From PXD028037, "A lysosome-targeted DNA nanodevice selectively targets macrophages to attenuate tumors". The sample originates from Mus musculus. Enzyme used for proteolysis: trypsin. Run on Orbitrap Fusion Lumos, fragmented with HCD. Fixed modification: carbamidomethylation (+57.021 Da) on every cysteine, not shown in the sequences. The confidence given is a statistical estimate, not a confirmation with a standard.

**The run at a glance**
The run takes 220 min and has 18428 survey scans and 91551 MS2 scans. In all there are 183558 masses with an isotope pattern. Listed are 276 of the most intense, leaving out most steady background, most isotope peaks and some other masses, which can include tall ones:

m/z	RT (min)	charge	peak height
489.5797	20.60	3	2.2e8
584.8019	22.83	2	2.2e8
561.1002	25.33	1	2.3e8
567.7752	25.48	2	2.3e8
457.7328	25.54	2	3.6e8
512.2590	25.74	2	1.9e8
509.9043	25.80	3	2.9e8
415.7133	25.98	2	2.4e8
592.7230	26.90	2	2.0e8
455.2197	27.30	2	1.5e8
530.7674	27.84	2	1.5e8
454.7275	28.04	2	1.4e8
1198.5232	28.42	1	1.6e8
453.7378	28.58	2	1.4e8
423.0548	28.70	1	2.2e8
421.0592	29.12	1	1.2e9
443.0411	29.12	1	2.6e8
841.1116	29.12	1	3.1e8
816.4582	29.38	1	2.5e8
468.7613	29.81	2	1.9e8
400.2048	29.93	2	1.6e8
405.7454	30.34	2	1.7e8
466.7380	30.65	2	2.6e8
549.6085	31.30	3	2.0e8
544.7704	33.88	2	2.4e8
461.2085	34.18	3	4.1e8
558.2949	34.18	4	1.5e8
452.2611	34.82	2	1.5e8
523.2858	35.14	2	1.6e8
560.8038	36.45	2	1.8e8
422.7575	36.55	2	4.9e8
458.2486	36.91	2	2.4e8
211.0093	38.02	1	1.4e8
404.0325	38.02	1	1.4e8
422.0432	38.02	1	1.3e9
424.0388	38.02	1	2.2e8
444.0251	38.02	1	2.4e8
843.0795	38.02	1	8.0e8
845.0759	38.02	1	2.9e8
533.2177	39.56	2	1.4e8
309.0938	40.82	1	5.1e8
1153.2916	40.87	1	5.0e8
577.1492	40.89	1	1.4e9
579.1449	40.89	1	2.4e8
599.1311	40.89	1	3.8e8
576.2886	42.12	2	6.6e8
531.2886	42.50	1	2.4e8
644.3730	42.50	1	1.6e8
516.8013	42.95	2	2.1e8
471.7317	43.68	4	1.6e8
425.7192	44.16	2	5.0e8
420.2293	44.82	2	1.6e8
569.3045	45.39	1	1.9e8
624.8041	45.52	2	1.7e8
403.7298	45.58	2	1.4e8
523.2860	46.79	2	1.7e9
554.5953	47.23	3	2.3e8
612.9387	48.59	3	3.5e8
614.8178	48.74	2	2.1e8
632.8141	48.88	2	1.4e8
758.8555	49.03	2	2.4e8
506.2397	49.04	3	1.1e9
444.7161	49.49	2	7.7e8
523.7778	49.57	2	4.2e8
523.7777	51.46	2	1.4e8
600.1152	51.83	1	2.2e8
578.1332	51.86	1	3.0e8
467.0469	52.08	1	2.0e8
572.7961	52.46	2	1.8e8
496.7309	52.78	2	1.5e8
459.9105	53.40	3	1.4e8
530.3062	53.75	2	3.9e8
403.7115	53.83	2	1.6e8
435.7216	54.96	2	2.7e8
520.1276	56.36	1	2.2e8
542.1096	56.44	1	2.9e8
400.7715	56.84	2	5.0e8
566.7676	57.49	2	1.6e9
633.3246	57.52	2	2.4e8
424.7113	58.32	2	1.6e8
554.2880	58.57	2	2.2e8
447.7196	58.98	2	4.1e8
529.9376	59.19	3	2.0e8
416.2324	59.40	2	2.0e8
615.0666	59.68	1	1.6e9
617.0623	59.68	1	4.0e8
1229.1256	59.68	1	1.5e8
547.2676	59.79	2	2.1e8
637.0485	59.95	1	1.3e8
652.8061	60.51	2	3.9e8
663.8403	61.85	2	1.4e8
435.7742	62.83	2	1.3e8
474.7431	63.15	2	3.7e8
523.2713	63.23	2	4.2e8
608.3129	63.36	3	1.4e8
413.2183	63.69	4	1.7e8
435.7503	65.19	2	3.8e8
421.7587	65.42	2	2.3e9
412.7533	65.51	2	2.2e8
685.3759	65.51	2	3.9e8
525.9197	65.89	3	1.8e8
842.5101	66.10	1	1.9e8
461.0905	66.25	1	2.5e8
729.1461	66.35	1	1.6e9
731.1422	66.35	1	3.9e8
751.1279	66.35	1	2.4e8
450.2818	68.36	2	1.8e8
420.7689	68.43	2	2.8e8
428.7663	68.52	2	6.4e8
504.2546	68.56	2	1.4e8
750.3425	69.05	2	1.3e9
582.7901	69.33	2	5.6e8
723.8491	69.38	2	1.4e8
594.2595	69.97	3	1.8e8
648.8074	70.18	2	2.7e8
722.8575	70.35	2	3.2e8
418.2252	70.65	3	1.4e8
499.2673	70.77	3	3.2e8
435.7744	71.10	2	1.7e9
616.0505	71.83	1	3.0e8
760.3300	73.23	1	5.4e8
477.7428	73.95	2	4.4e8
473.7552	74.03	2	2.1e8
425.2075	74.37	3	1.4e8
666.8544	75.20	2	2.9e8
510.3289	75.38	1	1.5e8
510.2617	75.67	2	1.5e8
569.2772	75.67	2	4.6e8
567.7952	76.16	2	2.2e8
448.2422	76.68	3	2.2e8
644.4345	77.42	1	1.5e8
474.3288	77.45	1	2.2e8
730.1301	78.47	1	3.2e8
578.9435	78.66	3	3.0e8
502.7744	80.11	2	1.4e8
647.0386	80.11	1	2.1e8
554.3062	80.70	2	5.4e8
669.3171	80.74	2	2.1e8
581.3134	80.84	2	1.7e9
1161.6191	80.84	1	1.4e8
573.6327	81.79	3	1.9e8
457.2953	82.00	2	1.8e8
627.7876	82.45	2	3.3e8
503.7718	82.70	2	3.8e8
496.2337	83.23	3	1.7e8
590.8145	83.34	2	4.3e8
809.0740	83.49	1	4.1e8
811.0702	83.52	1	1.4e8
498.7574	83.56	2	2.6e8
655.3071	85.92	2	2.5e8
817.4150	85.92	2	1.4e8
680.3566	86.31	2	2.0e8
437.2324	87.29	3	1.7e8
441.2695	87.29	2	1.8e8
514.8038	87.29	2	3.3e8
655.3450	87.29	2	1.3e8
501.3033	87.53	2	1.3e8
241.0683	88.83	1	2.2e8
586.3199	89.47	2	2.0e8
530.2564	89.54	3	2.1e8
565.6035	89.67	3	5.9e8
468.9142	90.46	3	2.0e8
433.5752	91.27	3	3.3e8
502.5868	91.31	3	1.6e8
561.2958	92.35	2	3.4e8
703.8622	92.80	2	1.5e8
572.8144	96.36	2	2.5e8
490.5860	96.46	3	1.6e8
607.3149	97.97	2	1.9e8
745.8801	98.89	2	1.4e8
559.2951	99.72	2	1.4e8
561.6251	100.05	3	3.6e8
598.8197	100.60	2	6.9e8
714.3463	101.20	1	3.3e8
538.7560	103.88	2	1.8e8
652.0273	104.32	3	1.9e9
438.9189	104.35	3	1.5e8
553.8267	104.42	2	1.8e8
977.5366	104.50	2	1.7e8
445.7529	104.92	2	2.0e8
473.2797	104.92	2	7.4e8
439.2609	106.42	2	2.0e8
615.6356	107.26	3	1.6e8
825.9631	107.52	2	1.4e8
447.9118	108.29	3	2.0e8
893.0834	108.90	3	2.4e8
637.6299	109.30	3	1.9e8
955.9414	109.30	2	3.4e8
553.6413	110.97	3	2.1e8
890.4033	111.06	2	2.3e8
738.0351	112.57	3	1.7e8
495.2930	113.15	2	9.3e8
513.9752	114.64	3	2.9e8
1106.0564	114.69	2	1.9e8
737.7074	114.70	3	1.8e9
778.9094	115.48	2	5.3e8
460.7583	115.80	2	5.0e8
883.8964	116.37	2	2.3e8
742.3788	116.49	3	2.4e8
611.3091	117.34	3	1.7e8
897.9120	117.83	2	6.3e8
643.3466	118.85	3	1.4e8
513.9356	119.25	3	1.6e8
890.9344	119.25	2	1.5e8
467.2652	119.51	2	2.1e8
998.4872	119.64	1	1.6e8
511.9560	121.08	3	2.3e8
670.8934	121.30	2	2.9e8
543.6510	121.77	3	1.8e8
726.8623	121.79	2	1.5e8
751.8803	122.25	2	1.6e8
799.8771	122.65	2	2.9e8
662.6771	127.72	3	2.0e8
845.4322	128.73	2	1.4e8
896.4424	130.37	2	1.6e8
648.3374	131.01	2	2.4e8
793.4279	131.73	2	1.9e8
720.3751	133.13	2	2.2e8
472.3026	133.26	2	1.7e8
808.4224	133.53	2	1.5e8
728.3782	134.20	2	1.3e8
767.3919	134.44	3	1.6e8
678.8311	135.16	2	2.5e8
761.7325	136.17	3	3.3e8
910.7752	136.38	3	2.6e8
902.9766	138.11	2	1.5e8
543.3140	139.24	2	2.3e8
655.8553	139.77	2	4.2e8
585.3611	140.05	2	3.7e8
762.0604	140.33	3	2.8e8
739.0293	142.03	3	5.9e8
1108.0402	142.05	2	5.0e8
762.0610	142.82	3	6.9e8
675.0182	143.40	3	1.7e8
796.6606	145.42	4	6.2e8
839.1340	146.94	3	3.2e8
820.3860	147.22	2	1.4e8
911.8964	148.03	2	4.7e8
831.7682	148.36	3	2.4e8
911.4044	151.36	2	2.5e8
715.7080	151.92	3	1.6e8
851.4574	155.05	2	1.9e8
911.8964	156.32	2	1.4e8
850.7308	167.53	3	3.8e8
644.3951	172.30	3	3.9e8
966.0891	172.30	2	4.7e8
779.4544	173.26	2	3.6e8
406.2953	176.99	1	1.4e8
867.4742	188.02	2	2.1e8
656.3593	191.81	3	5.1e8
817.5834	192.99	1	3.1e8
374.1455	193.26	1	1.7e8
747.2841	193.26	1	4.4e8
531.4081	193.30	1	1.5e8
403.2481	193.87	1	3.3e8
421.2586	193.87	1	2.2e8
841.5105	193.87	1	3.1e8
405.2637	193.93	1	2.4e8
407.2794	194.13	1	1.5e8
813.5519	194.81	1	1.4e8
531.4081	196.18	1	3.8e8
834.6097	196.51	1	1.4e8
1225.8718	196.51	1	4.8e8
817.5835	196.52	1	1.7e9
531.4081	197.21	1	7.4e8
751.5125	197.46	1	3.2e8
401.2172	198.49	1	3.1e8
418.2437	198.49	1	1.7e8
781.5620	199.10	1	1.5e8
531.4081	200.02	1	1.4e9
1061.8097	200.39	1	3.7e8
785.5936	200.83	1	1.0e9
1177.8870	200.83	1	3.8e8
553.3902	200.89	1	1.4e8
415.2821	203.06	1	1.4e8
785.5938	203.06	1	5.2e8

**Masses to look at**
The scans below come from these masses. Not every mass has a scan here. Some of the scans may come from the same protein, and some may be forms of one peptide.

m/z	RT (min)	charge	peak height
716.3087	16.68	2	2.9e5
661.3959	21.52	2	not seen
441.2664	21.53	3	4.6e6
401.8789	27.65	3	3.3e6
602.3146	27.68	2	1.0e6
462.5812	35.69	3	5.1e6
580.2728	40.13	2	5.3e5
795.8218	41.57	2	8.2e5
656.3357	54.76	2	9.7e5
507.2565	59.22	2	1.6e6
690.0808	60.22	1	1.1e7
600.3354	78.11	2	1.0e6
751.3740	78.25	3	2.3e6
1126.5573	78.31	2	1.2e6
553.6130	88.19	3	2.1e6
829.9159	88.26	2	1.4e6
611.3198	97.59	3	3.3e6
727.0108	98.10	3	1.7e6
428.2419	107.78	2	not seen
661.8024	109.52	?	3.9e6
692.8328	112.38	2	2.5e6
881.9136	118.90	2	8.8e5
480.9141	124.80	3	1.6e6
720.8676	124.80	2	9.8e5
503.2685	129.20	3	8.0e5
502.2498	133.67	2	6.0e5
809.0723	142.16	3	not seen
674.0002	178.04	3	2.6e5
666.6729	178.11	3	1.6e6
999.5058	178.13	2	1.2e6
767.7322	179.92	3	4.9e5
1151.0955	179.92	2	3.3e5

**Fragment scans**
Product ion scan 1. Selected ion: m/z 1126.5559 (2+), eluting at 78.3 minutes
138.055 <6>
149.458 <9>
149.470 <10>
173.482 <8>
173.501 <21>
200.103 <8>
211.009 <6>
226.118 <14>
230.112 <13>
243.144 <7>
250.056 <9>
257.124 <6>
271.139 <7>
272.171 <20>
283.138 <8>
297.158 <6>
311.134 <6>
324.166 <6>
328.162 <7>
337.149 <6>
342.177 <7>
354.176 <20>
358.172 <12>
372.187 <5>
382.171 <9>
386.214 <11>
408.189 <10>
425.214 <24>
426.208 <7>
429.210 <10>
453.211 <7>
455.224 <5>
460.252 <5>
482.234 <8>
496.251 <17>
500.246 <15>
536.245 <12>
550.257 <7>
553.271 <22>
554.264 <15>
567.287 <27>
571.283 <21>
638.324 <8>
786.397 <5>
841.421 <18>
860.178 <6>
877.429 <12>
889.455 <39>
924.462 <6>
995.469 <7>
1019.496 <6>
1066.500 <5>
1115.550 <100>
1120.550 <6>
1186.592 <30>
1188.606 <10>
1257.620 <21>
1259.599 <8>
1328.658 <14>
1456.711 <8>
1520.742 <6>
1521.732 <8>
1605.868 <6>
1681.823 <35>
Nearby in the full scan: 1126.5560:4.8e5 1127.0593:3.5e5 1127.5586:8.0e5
Matched peaks: 272.171 (y2), 386.214 (y3), 889.455 (y8), 1115.550 (y10), 1186.592 (y11), 1257.620 (y12), 1328.658 (y13), 1456.711 (y14), 1681.823 (y16), 841.421 (y16^2+), 230.112 (b2), 358.172 (b3), 429.210 (b4), 500.246 (b5), 571.283 (b6), 924.462 (b9), 482.234 (b5-H2O), 553.271 (b6-H2O), 554.264 (b6-NH3), 1120.550 (b12-NH3), 200.103 (int QA), 226.118 (int PQ), 257.124 (int QQ), 271.139 (int QAA), 297.158 (int APQ), 328.162 (int QQA), 342.177 (int QAAA), 354.176 (int PQQ), 425.214 (int APQQ), 496.251 (int PQQAA), 567.287 (int PQQAAA)
Candidates, best first:
* TQQAAAPQQAAAPEPTSAFNPR (prob. 99%)
Protein: E3 ubiquitin-protein ligase RNF213 (Rnf213, E9Q555)

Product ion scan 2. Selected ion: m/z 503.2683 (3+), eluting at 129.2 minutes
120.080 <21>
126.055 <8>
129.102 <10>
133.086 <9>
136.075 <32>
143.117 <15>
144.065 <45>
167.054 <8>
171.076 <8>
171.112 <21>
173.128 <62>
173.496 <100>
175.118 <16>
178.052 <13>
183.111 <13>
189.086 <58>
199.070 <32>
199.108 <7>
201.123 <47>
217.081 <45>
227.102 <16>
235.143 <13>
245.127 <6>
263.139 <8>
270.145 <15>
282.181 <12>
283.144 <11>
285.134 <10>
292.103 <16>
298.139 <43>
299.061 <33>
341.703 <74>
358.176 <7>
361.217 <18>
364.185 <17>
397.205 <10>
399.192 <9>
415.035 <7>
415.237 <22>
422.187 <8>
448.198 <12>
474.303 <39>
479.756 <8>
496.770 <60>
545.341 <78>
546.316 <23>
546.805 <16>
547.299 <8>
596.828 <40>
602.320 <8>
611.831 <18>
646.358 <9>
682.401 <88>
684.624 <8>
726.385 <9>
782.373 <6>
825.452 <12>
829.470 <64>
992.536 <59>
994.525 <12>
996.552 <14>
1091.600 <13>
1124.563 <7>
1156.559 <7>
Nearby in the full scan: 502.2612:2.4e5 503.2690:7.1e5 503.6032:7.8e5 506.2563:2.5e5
Matched peaks: 175.118 (y1), 361.217 (y3), 474.303 (y4), 545.341 (y5), 682.401 (y6), 341.703 (y6^2+), 829.470 (y7), 415.237 (y7^2+), 992.536 (y8), 496.770 (y8^2+), 1091.600 (y9), 596.828 (y10^2+), 646.358 (y11^2+), 217.081 (b2), 245.127 (y2-NH3), 199.070 (b2-H2O), 298.139 (b3-H2O), 399.192 (b4-H2O), 189.086 (a2), 173.128 (int TV-CO), 183.111 (int TV-H2O), 201.123 (int TV), 235.143 (int VY-CO), 263.139 (int VY), 285.134 (int FH), 364.185 (int TVY), 448.198 (int YFH), 120.080 (Imm-F), 136.075 (Imm-Y)
Candidates, best first:
* DTVTVYFHAIVSR (prob. 99%)
Protein: E3 ubiquitin-protein ligase RNF213 (Rnf213, E9Q555)

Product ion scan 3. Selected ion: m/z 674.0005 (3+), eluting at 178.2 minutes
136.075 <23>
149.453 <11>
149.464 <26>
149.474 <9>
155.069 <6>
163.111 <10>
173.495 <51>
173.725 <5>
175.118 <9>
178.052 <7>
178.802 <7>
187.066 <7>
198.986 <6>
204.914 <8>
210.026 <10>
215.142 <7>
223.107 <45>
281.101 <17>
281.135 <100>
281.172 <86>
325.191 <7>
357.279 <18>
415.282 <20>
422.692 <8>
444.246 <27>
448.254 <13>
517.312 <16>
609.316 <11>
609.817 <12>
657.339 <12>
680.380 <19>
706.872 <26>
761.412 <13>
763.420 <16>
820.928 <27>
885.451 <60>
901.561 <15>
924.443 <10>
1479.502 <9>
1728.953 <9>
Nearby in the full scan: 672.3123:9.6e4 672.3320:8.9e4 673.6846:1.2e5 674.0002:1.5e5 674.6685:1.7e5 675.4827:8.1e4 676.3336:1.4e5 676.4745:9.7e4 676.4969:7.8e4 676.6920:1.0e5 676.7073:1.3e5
Matched peaks: 175.118 (y1), 448.254 (y4), 281.172 (y5^2+), 657.339 (y12^2+), 706.872 (y13^2+), 763.420 (y14^2+), 820.928 (y15^2+), 885.451 (y16^2+), 223.107 (a2), 136.075 (Imm-Y)
Candidates, best first:
* SYEDLVTSTLQEALATTR + a sodium ion in place of a proton (+21.982 Da) (site open) (prob. 40%)
* something else (prob. 60%)
Protein: E3 ubiquitin-protein ligase RNF213 (Rnf213, E9Q555), if the peptide is right

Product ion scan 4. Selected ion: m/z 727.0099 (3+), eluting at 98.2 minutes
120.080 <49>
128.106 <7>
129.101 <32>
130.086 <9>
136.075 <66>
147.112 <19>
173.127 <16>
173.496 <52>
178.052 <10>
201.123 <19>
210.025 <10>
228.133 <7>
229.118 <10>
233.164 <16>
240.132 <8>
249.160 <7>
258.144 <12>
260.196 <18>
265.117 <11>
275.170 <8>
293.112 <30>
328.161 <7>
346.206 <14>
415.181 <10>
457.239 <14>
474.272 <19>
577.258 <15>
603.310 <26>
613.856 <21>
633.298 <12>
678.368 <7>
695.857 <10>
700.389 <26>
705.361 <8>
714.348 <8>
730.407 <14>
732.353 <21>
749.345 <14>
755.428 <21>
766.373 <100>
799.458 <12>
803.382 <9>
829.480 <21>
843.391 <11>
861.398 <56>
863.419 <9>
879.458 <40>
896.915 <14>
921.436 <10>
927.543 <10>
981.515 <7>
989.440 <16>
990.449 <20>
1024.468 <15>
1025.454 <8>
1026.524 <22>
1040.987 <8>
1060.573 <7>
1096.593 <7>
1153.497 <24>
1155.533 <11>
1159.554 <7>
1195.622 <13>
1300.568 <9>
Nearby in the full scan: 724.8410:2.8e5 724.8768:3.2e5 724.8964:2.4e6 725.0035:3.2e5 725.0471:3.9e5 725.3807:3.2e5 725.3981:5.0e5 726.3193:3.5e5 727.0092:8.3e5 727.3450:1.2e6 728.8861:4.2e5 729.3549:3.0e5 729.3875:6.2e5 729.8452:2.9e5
Matched peaks: 147.112 (y1), 275.170 (y2), 346.206 (y3), 474.272 (y4), 603.310 (y5), 766.373 (y6), 879.458 (y7), 1026.524 (y8), 732.353 (b8), 861.398 (b9), 1024.468 (b10), 1153.497 (b11), 577.258 (b11^2+), 1300.568 (b12), 129.101 (y1-H2O), 130.086 (y1-NH3), 258.144 (y2-NH3), 457.239 (y4-NH3), 749.345 (y6-NH3), 714.348 (b8-H2O), 843.391 (b9-H2O), 173.127 (int TV-CO), 201.123 (int TV), 265.117 (int EY-CO), 293.112 (int EY), 328.161 (int QAQ), 120.080 (Imm-F), 136.075 (Imm-Y)
Candidates, best first:
* GGSSKDTVEYEFIYEQAQK (prob. 99%)
Protein: E3 ubiquitin-protein ligase RNF213 (Rnf213, E9Q555)
Further peaks fit a co-eluting peptide: VEGEIKVPEVDIK (2+), giving 229.118 (b2), 260.196 (y2), 415.181 (b4), 700.389 (y6), 755.428 (b7), 799.458 (y7), 1195.622 (b11)

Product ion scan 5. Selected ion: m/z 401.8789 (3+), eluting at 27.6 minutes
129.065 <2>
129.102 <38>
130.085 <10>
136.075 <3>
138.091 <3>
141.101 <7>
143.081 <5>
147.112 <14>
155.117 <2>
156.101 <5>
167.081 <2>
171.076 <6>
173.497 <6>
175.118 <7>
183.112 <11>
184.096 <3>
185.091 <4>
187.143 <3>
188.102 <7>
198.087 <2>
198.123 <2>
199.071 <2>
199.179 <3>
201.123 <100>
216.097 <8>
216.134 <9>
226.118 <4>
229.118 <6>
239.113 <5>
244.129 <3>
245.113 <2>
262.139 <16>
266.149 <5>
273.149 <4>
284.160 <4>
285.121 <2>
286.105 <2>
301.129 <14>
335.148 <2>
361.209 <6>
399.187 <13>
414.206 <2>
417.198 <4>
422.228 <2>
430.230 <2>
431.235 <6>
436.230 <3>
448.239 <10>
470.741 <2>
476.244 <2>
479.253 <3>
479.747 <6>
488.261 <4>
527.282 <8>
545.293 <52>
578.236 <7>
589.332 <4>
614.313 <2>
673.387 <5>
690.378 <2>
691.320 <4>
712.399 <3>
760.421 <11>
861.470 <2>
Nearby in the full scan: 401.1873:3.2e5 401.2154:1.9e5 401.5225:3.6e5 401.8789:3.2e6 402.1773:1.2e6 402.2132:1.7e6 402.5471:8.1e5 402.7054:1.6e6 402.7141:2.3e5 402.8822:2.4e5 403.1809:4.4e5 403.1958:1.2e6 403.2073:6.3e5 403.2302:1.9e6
Matched peaks: 147.112 (y1), 262.139 (y2), 361.209 (y3), 448.239 (y4), 545.293 (y5), 273.149 (y5^2+), 673.387 (y6), 760.421 (y7), 861.470 (y8), 431.235 (y8^2+), 488.261 (y9^2+), 229.118 (b2), 129.102 (y1-H2O), 130.085 (y1-NH3), 244.129 (y2-H2O), 245.113 (y2-NH3), 430.230 (y4-H2O), 527.282 (y5-H2O), 422.228 (y8-H2O^2+), 479.253 (y9-H2O^2+), 479.747 (y9-NH3^2+), 201.123 (a2), 167.081 (int PS-H2O), 185.091 (int PS), 188.102 (int NT-CO), 198.087 (int NT-H2O), 198.123 (int SK-H2O), 216.097 (int NT), 216.134 (int SK), 266.149 (int PSV-H2O), 284.160 (int PSV), 399.187 (int PSVD)
Candidates, best first:
* DLNTSKPSVDK (prob. 99%)
Protein: E3 ubiquitin-protein ligase RNF213 (Rnf213, E9Q555)

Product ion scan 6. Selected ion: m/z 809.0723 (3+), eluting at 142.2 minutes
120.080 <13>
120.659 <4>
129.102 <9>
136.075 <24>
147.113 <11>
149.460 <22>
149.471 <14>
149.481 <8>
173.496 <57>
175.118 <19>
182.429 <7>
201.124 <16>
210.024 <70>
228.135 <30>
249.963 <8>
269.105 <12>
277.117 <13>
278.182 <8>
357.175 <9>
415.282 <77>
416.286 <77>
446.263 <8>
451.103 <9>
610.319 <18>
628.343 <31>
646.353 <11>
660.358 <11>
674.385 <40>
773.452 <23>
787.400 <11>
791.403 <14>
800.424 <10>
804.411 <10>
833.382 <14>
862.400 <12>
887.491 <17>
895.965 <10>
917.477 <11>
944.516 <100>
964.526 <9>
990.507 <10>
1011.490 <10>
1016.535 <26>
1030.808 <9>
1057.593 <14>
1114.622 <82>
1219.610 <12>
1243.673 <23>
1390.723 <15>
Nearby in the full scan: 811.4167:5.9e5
Matched peaks: none
Candidates, best first: not identified

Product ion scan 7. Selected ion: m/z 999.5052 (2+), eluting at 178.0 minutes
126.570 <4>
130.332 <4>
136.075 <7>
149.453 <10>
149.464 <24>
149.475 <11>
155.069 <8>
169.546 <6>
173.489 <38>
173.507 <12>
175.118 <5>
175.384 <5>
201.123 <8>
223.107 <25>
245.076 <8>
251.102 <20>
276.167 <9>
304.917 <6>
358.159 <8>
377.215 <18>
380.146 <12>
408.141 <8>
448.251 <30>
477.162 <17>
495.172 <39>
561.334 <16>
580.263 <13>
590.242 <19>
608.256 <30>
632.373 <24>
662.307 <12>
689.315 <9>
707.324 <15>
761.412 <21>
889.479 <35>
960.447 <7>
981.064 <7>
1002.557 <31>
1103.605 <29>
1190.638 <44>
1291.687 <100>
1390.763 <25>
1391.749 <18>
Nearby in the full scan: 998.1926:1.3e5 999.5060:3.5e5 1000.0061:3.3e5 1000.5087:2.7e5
Matched peaks: 175.118 (y1), 276.167 (y2), 377.215 (y3), 448.251 (y4), 561.334 (y5), 632.373 (y6), 761.412 (y7), 889.479 (y8), 1002.557 (y9), 1103.605 (y10), 1190.638 (y11), 1291.687 (y12), 1390.763 (y13), 251.102 (b2), 380.146 (b3), 495.172 (b4), 608.256 (b5), 707.324 (b6), 477.162 (b4-H2O), 590.242 (b5-H2O), 689.315 (b6-H2O), 223.107 (a2), 580.263 (a5), 201.123 (int VT), 245.076 (int ED), 358.159 (int EDL), 408.141 (int YED), 136.075 (Imm-Y)
Candidates, best first:
* SYEDLVTSTLQEALATTR (prob. 99%)
Protein: E3 ubiquitin-protein ligase RNF213 (Rnf213, E9Q555)

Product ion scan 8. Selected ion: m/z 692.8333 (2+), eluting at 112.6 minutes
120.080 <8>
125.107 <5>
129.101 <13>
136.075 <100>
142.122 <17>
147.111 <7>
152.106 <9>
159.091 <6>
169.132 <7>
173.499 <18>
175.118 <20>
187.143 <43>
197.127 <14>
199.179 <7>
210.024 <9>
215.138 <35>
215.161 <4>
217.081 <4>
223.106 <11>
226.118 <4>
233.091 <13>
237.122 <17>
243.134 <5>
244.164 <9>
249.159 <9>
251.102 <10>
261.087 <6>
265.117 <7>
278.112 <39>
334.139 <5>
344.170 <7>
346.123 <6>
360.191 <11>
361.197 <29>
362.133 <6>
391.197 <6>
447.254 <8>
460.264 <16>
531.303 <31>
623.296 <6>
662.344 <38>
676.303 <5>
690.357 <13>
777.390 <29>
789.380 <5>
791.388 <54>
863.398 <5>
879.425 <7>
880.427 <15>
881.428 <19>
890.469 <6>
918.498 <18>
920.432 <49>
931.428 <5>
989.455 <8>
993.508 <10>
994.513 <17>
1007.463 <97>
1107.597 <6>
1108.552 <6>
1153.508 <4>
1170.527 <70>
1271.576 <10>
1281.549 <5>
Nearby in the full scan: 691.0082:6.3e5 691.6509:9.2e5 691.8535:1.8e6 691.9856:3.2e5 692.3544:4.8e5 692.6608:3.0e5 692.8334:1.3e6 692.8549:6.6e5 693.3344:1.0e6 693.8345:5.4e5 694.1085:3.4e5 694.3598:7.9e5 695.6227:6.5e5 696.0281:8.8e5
Matched peaks: 175.118 (y1), 361.197 (y2), 460.264 (y3), 531.303 (y4), 662.344 (y5), 791.388 (y6), 920.432 (y7), 1007.463 (y8), 1170.527 (y9), 1271.576 (y10), 215.138 (b2), 344.170 (y2-NH3), 989.455 (y8-H2O), 1153.508 (y9-NH3), 197.127 (b2-H2O), 360.191 (b3-H2O), 187.143 (a2), 217.081 (int SE), 223.106 (int YS-CO), 233.091 (int YS-H2O), 237.122 (int TY-CO), 251.102 (int YS), 265.117 (int TY), 346.123 (int SEE), 136.075 (Imm-Y), 159.091 (Imm-W)
Candidates, best first:
* LTYSEEMAVWR (prob. 99%)
Protein: E3 ubiquitin-protein ligase RNF213 (Rnf213, E9Q555)

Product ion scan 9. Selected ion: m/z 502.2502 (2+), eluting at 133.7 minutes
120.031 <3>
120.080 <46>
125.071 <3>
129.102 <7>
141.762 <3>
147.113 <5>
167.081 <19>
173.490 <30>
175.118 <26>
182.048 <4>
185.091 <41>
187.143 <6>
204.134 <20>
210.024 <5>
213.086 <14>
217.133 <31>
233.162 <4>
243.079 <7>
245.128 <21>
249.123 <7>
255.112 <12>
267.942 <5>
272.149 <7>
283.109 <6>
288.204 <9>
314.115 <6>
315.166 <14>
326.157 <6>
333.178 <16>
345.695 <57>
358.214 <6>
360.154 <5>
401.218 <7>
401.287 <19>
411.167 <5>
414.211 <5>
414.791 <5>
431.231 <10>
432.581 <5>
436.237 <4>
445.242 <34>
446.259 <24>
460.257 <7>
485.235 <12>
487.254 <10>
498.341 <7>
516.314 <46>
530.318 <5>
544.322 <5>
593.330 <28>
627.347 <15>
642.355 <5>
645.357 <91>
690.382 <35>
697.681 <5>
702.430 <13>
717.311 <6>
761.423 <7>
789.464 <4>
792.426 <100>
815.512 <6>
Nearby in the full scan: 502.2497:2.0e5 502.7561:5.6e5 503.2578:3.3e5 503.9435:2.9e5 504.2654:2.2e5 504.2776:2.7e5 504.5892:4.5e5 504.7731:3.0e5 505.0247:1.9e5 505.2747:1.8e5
Matched peaks: 147.113 (y1), 204.134 (y2), 333.178 (y3), 446.259 (y4), 593.330 (y5), 690.382 (y6), 345.695 (y6^2+), 761.423 (y7), 243.079 (b2), 314.115 (b3), 411.167 (b4), 129.102 (y1-H2O), 315.166 (y3-H2O), 358.214 (int PFL), 487.254 (int PFLE), 120.080 (Imm-F)
Candidates, best first:
* (-17.03)-QMAPFLEGK (prob. 99%)
Protein: E3 ubiquitin-protein ligase RNF213 (Rnf213, E9Q555)

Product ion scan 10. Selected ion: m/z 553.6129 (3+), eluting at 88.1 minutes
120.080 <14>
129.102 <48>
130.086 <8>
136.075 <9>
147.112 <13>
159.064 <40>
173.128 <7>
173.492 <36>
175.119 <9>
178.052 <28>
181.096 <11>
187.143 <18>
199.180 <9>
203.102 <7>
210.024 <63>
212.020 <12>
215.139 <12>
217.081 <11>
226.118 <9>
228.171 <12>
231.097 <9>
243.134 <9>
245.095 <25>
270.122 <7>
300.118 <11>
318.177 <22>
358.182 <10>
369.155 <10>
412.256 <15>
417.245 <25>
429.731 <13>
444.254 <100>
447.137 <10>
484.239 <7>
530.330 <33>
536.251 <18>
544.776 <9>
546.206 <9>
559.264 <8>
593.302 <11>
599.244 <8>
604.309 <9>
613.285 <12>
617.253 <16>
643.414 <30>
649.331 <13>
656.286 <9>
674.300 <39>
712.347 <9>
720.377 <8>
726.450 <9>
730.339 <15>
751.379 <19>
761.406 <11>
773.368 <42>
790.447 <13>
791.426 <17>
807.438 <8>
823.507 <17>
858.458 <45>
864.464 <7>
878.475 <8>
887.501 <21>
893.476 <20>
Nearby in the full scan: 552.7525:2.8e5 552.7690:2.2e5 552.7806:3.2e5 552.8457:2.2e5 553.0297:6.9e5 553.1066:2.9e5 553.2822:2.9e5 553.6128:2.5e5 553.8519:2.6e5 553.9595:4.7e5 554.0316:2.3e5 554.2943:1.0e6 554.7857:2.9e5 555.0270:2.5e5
Matched peaks: 147.112 (y1), 761.406 (y7), 858.458 (y8), 429.731 (y8^2+), 217.081 (b2), 617.253 (b6), 730.339 (b7), 129.102 (y1-H2O), 130.086 (y1-NH3), 599.244 (b6-H2O)
Candidates, best first:
* TDAQSNLAPSDLAEVK (prob. 90%)
Protein: E3 ubiquitin-protein ligase RNF213 (Rnf213, E9Q555)
Further peaks fit a co-eluting peptide: VKDTDDVPM(+15.99)ILVGNK (3+), giving 228.171 (b2), 318.177 (y3), 417.245 (y4), 530.330 (y5), 643.414 (y6), 674.300 (b6), 773.368 (b7), 790.447 (y7), 887.501 (y8)

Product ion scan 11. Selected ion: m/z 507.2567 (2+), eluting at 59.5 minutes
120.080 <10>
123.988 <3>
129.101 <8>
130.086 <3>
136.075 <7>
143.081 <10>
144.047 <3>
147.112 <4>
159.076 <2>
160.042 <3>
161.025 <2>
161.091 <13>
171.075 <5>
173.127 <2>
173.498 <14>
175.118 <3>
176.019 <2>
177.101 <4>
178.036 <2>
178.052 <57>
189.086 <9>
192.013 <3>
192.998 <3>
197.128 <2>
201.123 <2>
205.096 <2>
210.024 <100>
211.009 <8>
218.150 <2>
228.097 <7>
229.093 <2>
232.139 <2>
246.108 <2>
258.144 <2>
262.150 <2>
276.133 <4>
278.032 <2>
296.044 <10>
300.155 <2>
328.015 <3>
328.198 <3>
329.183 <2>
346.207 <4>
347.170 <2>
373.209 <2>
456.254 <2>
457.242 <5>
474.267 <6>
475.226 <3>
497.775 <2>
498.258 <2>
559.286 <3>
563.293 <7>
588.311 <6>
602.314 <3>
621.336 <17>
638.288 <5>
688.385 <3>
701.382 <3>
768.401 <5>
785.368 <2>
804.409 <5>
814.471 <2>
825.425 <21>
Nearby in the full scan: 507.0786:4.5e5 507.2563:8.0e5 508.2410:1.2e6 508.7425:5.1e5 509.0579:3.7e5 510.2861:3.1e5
Matched peaks: 147.112 (y1), 218.150 (y2), 346.207 (y3), 474.267 (y4), 621.336 (y5), 768.401 (y6), 825.425 (y7), 189.086 (b2), 246.108 (b3), 129.101 (y1-H2O), 130.086 (y1-NH3), 201.123 (y2-NH3), 328.198 (y3-H2O), 329.183 (y3-NH3), 456.254 (y4-H2O), 457.242 (y4-NH3), 171.075 (b2-H2O), 228.097 (b3-H2O), 161.091 (a2), 475.226 (int FQQA), 120.080 (Imm-F)
Candidates, best first:
* STGFFQQAK (prob. 99%)
Protein: E3 ubiquitin-protein ligase RNF213 (Rnf213, E9Q555)

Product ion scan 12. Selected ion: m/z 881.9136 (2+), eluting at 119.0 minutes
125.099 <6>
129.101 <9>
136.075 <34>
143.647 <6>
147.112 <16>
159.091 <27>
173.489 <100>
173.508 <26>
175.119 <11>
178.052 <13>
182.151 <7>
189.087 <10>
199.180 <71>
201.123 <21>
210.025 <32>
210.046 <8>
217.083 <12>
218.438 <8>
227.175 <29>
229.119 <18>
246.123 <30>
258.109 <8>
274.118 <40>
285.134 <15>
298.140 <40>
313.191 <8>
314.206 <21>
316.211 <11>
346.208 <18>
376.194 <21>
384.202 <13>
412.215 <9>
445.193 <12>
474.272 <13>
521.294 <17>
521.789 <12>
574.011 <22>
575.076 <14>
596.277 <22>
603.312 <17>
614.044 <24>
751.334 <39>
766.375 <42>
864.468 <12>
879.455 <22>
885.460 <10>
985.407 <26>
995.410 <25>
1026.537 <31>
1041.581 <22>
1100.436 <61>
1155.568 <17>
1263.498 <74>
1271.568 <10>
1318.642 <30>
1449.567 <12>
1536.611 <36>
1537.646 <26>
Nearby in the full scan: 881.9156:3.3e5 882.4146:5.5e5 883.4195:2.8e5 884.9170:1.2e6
Against scan 4, the neutral mass is about 416.20 Da lighter. Recurring here: scan 4's y1, y3, y4, y5, y6, y7 and y8. Moved by the same mass: that scan's b9 to 445.193 (b4 here).
Matched peaks: 147.112 (y1), 346.208 (y3), 474.272 (y4), 603.312 (y5), 766.375 (y6), 879.455 (y7), 1026.537 (y8), 1155.568 (y9), 1318.642 (y10), 217.083 (b2), 445.193 (b4), 129.101 (y1-H2O), 298.140 (b3-H2O), 1271.568 (b10-H2O), 189.087 (a2), 136.075 (Imm-Y)
Candidates, best first:
* DTVEYEFIYEQAQK (prob. 99%)
Protein: E3 ubiquitin-protein ligase RNF213 (Rnf213, E9Q555)

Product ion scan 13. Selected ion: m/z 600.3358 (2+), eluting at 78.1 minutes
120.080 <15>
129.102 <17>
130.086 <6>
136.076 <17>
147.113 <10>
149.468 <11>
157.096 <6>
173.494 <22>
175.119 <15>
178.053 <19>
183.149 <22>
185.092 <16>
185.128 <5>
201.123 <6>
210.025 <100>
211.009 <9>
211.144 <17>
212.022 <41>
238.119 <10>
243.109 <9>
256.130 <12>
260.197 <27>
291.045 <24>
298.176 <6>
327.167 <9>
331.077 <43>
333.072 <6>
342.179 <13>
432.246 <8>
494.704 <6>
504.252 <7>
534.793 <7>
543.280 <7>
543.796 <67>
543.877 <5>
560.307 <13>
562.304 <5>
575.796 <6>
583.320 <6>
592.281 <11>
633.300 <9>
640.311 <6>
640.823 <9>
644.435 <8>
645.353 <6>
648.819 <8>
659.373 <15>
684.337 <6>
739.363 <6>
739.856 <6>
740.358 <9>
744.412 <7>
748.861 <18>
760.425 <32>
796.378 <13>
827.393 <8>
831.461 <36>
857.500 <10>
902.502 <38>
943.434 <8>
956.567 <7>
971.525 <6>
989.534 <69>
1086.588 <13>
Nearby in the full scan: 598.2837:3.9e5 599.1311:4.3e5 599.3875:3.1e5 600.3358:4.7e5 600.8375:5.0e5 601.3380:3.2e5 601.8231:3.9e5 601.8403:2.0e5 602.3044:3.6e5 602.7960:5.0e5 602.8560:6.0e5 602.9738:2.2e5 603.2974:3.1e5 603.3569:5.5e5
Matched peaks: 147.113 (y1), 260.197 (y2), 432.246 (y4), 560.307 (y5), 659.373 (y6), 760.425 (y7), 831.461 (y8), 902.502 (y9), 989.534 (y10), 1086.588 (y11), 543.796 (y11^2+), 211.144 (b2), 298.176 (b3), 129.102 (y1-H2O), 130.086 (y1-NH3), 543.280 (y5-NH3), 971.525 (y10-H2O), 534.793 (y11-H2O^2+), 183.149 (a2), 238.119 (int PSA-H2O), 256.130 (int PSA), 327.167 (int PSAA)
Candidates, best first:
* LPSAATVQGDLK (prob. 99%)
Protein: E3 ubiquitin-protein ligase RNF213 (Rnf213, E9Q555)

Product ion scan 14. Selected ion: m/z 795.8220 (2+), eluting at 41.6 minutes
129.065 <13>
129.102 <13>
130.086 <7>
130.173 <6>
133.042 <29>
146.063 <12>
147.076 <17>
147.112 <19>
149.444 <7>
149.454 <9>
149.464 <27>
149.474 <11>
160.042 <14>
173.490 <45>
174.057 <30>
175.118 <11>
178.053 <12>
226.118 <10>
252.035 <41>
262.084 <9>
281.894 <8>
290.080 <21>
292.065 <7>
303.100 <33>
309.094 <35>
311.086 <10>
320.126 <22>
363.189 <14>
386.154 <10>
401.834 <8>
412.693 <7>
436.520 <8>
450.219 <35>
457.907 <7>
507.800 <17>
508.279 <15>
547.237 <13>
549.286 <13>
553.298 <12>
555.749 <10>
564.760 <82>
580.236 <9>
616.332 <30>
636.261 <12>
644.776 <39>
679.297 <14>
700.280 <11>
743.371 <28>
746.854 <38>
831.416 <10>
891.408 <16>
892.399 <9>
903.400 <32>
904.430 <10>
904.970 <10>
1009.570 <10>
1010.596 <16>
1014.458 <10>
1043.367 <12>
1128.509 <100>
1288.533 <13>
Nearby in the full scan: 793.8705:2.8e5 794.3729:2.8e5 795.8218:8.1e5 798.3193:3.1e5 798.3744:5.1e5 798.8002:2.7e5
Matched peaks: 147.112 (y1), 363.189 (y3), 450.219 (y4), 549.286 (y5), 743.371 (y7), 903.400 (y8), 1128.509 (y10), 564.760 (y10^2+), 1288.533 (y11), 644.776 (y11^2+), 174.057 (b1), 303.100 (b2), 129.102 (y1-H2O), 130.086 (y1-NH3), 555.749 (y10-H2O^2+), 636.261 (y11-NH3^2+), 700.280 (y12-H2O^2+), 146.063 (a1), 226.118 (int PQ), 262.084 (int EC-CO), 290.080 (int EC), 679.297 (int PQCGHV), 133.042 (Imm-C(cam))
Candidates, best first:
* (+42.01)-MECPQCGHVSSEK (prob. 99%)
Protein: E3 ubiquitin-protein ligase RNF213 (Rnf213, E9Q555)

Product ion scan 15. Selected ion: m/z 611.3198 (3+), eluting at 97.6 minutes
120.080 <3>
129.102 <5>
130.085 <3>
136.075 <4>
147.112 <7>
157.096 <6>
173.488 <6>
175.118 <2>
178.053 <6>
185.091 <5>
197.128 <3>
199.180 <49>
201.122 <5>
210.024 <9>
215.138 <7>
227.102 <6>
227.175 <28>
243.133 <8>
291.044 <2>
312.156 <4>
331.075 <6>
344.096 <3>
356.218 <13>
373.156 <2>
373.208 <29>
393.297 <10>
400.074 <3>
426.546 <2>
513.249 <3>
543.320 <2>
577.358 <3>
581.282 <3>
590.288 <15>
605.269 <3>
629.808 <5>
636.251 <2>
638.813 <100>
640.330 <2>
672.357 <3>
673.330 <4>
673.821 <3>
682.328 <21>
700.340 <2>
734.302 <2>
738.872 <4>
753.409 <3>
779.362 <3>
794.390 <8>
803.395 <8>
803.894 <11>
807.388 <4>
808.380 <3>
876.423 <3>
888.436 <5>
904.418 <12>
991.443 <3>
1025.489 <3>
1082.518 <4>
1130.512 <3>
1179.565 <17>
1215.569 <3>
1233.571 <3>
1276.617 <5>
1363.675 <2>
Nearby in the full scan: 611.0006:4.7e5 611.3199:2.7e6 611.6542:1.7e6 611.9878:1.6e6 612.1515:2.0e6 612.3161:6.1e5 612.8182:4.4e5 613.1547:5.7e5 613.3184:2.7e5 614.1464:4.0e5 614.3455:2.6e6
Matched peaks: 147.112 (y1), 373.208 (y3), 543.320 (y5), 672.357 (y6), 888.436 (y8), 1025.489 (y9), 513.249 (y9^2+), 1082.518 (y10), 1179.565 (y11), 590.288 (y11^2+), 1276.617 (y12), 638.813 (y12^2+), 682.328 (y13^2+), 738.872 (y14^2+), 803.395 (y15^2+), 227.175 (b2), 356.218 (b3), 129.102 (y1-H2O), 130.085 (y1-NH3), 581.282 (y11-H2O^2+), 629.808 (y12-H2O^2+), 673.330 (y13-H2O^2+), 794.390 (y15-H2O^2+), 199.180 (a2), 157.096 (int SP-CO), 185.091 (int SP), 201.122 (int LS), 215.138 (int LE-CO), 227.102 (int PE), 243.133 (int LE), 605.269 (int PPGHTD), 803.894 (y15^2+ isotope)
Candidates, best first:
* LLELSPPGHTDEGLPEK (prob. 99%)
Protein: E3 ubiquitin-protein ligase RNF213 (Rnf213, E9Q555)

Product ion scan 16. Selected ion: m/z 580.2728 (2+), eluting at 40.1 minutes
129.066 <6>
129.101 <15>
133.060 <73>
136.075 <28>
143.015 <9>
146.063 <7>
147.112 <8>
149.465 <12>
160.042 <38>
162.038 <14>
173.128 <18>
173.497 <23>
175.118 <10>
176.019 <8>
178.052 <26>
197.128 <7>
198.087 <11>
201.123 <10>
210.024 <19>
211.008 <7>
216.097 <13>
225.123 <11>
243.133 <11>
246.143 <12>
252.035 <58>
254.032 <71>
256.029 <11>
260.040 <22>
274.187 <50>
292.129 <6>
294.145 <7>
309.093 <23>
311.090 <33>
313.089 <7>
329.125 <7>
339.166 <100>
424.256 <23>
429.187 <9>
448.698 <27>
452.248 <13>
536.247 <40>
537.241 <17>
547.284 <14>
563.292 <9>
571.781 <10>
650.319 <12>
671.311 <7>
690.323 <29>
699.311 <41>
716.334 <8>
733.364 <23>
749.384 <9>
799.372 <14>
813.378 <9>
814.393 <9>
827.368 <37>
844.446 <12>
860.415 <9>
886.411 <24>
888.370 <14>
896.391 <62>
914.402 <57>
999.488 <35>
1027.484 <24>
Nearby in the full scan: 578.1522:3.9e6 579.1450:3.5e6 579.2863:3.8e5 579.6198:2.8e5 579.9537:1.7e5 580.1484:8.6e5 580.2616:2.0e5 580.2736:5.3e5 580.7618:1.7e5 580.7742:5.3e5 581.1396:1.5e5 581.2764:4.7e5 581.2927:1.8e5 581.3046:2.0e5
Matched peaks: 133.060 (y1), 246.143 (y2), 536.247 (b4), 699.311 (b5), 827.368 (b6), 914.402 (b7), 1027.484 (b8), 896.391 (b7-H2O), 448.698 (b7-H2O^2+), 671.311 (a5), 799.372 (a6), 886.411 (a7), 999.488 (a8), 136.075 (Imm-Y)
Candidates, best first:
* RYSEYQSIN (prob. 99%)
Protein: Glycosylated lysosomal membrane protein (Glmp, Q9JHJ3)

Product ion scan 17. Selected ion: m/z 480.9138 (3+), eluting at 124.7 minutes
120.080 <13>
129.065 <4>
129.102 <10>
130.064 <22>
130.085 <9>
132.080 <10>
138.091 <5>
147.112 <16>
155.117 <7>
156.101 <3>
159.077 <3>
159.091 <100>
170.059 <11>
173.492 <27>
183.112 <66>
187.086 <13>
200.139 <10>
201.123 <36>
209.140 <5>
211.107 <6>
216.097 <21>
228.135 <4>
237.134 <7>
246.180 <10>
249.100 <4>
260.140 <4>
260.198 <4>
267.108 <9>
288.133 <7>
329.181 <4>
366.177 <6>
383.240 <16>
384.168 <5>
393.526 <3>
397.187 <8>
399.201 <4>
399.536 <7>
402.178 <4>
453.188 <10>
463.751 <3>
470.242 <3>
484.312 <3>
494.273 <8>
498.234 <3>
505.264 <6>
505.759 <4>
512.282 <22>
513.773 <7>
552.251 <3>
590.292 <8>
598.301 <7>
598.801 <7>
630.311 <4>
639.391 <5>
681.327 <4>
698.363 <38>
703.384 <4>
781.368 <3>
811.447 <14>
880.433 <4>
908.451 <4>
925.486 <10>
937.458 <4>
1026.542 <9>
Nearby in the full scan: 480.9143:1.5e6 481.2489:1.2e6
Matched peaks: 147.112 (y1), 246.180 (y2), 383.240 (y3), 512.282 (y4), 698.363 (y5), 811.447 (y6), 925.486 (y7), 1026.542 (y8), 513.773 (y8^2+), 129.102 (y1-H2O), 130.085 (y1-NH3), 494.273 (y4-H2O), 681.327 (y5-NH3), 908.451 (y7-NH3), 505.264 (y8-NH3^2+), 598.301 (y9-NH3^2+), 211.107 (b2-H2O), 397.187 (b3-H2O), 498.234 (b4-H2O), 201.123 (a2), 200.139 (int NL-CO), 209.140 (int HV-CO), 216.097 (int TN), 228.135 (int NL), 237.134 (int HV), 249.100 (int EH-H2O), 260.140 (int WT-CO), 267.108 (int EH), 288.133 (int WT), 329.181 (int TNL), 366.177 (int EHV), 384.168 (int WTN-H2O), 402.178 (int WTN), 453.188 (int WEH), 159.091 (Imm-W), 598.801 (y9-NH3^2+ isotope)
Candidates, best first:
* EVWTNLWEHVK (prob. 99%)
Protein: E3 ubiquitin-protein ligase RNF213 (Rnf213, E9Q555)

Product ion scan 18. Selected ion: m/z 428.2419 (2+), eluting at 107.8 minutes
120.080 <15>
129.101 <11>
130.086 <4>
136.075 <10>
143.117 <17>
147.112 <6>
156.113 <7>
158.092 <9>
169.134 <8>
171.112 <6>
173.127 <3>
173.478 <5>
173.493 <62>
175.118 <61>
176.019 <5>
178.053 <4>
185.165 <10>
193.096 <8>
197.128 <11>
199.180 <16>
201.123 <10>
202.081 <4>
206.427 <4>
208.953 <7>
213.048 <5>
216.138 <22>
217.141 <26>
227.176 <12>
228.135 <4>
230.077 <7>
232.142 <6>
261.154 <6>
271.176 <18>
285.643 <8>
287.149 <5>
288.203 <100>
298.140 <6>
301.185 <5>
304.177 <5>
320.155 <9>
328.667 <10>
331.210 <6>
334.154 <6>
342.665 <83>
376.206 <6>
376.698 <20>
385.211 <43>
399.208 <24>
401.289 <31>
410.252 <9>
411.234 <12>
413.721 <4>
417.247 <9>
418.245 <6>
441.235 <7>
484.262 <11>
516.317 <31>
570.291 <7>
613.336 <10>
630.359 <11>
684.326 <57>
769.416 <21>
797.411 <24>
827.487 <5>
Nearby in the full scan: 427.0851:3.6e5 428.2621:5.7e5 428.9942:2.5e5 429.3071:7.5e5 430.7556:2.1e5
Matched peaks: none
Candidates, best first: no confident match

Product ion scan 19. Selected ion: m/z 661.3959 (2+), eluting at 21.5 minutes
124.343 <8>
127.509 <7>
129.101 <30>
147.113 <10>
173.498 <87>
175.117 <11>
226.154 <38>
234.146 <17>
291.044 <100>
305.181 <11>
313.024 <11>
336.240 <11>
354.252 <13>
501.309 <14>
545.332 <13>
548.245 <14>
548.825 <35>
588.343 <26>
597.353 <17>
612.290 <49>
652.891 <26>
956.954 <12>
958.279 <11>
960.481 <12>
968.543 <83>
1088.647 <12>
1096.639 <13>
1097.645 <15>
Matched peaks: 147.113 (y1), 234.146 (y2), 305.181 (y3), 501.309 (y5), 588.343 (y6), 968.543 (y10), 1096.639 (y11), 548.825 (y11^2+), 597.353 (y12^2+), 226.154 (b2), 354.252 (b3), 1088.647 (b11), 129.101 (y1-H2O), 336.240 (b3-H2O), 652.891 (precursor-NH3^2+), 1097.645 (y11 isotope)
Candidates, best first:
* KPKPSPVSPVASK (prob. 99%)
Protein: E3 ubiquitin-protein ligase RNF213 (Rnf213, E9Q555)

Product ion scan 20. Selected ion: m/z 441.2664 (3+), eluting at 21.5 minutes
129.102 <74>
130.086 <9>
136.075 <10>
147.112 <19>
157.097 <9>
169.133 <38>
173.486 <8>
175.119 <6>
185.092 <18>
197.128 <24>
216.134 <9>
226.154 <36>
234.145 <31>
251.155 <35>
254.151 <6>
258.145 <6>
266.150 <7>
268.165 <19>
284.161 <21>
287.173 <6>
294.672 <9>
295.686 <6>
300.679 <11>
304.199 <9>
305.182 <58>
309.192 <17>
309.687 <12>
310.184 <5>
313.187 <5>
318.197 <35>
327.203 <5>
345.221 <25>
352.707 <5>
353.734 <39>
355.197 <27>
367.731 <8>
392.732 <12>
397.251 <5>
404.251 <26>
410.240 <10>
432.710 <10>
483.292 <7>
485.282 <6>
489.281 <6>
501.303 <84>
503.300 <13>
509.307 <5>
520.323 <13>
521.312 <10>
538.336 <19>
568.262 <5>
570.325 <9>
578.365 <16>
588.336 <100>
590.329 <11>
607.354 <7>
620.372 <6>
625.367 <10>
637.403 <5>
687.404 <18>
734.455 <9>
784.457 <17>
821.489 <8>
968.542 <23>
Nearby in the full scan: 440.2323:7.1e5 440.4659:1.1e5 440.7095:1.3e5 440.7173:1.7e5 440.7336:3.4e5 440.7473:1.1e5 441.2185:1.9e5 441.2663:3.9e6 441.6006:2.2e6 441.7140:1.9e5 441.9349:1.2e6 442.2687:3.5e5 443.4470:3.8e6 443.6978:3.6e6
The same neutral mass as scan 19, at another charge and at about the same time. The peaks in common include scan 19's b2, y1, y2, y3, y5, y6 and y10.
Matched peaks: 147.112 (y1), 234.145 (y2), 305.182 (y3), 404.251 (y4), 501.303 (y5), 251.155 (y5^2+), 588.336 (y6), 294.672 (y6^2+), 687.404 (y7), 784.457 (y8), 392.732 (y8^2+), 968.542 (y10), 226.154 (b2), 538.336 (b5), 318.197 (b6^2+), 734.455 (b7), 367.731 (b7^2+), 821.489 (b8), 509.307 (b10^2+), 129.102 (y1-H2O), 130.086 (y1-NH3), 216.134 (y2-H2O), 287.173 (y3-H2O), 483.292 (y5-H2O), 570.325 (y6-H2O), 520.323 (b5-H2O), 521.312 (b5-NH3), 309.192 (b6-H2O^2+), 309.687 (b6-NH3^2+), 157.097 (int PS-CO), 169.133 (int PV-CO), 185.092 (int PS), 197.128 (int PV), 258.145 (int VAS), 266.150 (int SPV-H2O), 268.165 (int PVA), 284.161 (int SPV), 313.187 (int KPS), 355.197 (int SPVA), 410.240 (int PKPS)
Candidates, best first:
* KPKPSPVSPVASK (prob. 99%)
Protein: E3 ubiquitin-protein ligase RNF213 (Rnf213, E9Q555)

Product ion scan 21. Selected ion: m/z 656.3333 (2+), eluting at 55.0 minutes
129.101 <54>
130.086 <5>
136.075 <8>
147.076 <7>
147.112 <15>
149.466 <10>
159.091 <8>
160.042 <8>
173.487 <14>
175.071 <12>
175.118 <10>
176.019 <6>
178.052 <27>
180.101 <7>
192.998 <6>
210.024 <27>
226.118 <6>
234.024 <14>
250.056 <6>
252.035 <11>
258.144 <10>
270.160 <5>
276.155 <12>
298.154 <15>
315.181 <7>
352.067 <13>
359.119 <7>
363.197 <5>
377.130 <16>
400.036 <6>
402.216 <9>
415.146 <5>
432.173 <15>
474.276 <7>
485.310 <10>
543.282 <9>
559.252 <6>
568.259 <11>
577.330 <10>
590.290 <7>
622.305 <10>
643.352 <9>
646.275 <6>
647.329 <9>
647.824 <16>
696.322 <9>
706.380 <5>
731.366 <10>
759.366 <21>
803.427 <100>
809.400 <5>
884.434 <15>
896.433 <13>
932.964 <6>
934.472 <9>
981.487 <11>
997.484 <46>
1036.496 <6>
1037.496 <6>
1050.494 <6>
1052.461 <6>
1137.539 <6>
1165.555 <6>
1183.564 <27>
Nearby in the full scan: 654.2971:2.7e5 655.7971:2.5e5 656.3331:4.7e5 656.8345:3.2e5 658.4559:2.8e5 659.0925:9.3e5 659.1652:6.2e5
Matched peaks: 147.112 (y1), 276.155 (y2), 568.259 (y4), 696.322 (y5), 809.400 (y6), 896.433 (y7), 997.484 (y8), 1183.564 (y9), 315.181 (b2), 1036.496 (b8), 1165.555 (b9), 129.101 (y1-H2O), 130.086 (y1-NH3), 258.144 (y2-H2O), 298.154 (b2-NH3), 647.329 (precursor-H2O^2+), 647.824 (precursor-NH3^2+), 136.075 (Imm-Y), 159.091 (Imm-W), 1037.496 (b8 isotope)
Candidates, best first:
* KWTSLQYEEK (prob. 99%)
Protein: E3 ubiquitin-protein ligase RNF213 (Rnf213, E9Q555)
Further peaks fit a co-eluting peptide: SSSDMPETITSR (2+), giving 175.071 (b2), 175.118 (y1), 363.197 (y3), 377.130 (b4), 577.330 (y5), 803.427 (y7)

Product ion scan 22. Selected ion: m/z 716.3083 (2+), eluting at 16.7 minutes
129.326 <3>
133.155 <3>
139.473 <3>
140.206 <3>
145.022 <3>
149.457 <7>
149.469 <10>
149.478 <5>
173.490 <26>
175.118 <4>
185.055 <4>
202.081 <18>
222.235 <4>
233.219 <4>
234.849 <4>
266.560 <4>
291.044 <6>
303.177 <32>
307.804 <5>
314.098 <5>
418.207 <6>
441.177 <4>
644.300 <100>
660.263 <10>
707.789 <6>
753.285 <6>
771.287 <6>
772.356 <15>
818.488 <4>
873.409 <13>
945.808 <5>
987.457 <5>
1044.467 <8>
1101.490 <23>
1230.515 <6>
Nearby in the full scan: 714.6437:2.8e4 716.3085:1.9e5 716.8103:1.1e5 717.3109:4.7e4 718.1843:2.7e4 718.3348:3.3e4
Matched peaks: 175.118 (y1), 303.177 (y2), 418.207 (y3), 644.300 (y5), 772.356 (y6), 873.409 (y7), 987.457 (y8), 1044.467 (y9), 1101.490 (y10), 1230.515 (y11), 202.081 (b2), 660.263 (b7), 185.055 (b2-NH3), 314.098 (b3-NH3), 771.287 (b8-NH3), 707.789 (precursor-NH3^2+)
Candidates, best first:
* SNEGGNTQPEDQR (prob. 99%)
Protein: E3 ubiquitin-protein ligase RNF213 (Rnf213, E9Q555)

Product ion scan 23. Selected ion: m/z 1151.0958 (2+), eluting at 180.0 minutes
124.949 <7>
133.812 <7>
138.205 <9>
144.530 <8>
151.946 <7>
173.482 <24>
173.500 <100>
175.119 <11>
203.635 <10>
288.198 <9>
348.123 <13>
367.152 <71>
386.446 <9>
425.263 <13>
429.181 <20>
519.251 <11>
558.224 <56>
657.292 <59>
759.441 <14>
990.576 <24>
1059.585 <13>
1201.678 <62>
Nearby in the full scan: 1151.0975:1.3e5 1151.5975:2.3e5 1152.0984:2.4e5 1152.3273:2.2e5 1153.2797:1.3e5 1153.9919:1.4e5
Matched peaks: 175.119 (y1), 425.263 (y3), 990.576 (y8), 1201.678 (y10), 429.181 (b4), 558.224 (b5), 657.292 (b6), 348.123 (int SME)
Candidates, best first:
* (-17.03)-QVSMEVISGWPNPQNLLHIR (prob. 90%)
Protein: Glycosylated lysosomal membrane protein (Glmp, Q9JHJ3)

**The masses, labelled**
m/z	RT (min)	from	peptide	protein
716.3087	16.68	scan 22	SNEGGNTQPEDQR	Rnf213
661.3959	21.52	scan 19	KPKPSPVSPVASK	Rnf213
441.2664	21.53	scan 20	KPKPSPVSPVASK	Rnf213
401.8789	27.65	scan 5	DLNTSKPSVDK	Rnf213
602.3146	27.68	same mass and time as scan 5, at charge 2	DLNTSKPSVDK	Rnf213
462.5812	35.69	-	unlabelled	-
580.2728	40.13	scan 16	RYSEYQSIN	Glmp
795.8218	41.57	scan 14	(+42.01)-MECPQCGHVSSEK	Rnf213
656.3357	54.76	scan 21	KWTSLQYEEK	Rnf213
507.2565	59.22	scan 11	STGFFQQAK	Rnf213
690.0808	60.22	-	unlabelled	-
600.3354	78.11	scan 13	LPSAATVQGDLK	Rnf213
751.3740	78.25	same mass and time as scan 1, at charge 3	TQQAAAPQQAAAPEPTSAFNPR	Rnf213
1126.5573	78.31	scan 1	TQQAAAPQQAAAPEPTSAFNPR	Rnf213
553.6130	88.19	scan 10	TDAQSNLAPSDLAEVK	Rnf213
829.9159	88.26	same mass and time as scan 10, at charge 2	TDAQSNLAPSDLAEVK	Rnf213
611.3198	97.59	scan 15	LLELSPPGHTDEGLPEK	Rnf213
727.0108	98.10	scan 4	GGSSKDTVEYEFIYEQAQK	Rnf213
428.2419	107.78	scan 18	unlabelled	-
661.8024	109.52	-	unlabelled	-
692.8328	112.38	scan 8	LTYSEEMAVWR	Rnf213
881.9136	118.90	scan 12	DTVEYEFIYEQAQK	Rnf213
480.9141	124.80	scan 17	EVWTNLWEHVK	Rnf213
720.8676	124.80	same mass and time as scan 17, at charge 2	EVWTNLWEHVK	Rnf213
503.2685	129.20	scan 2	DTVTVYFHAIVSR	Rnf213
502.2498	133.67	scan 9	(-17.03)-QMAPFLEGK	Rnf213
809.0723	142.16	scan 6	unlabelled	-
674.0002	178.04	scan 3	SYEDLVTSTLQEALATTR, carrying a sodium ion in place of a proton (+21.982 Da) at an undetermined site (only a guess)	Rnf213, if the peptide is right
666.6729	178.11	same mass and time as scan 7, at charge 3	SYEDLVTSTLQEALATTR	Rnf213
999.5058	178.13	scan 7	SYEDLVTSTLQEALATTR	Rnf213
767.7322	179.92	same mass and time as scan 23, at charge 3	(-17.03)-QVSMEVISGWPNPQNLLHIR	Glmp
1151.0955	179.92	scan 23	(-17.03)-QVSMEVISGWPNPQNLLHIR	Glmp

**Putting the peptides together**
- Scans 1, 2, 4, 5, 7, 8, 9, 10, 11, 12, 13, 14, 15, 17, 19, 20, 21 and 22: 17 peptides of E3 ubiquitin-protein ligase RNF213 (Rnf213, E9Q555). These scans cover residues 1-13, 25-36, 176-202, 267-279, 298-310, 324-358, 425-443, 475-483, 547-567, 569-577, 848-882 and 903-913 of its 5148 residues. Scan 3 may belong here too.
- Scans 16 and 23: 2 peptides of Glycosylated lysosomal membrane protein (Glmp, Q9JHJ3). These scans cover residues 40-59 and 396-404 of its 404 residues.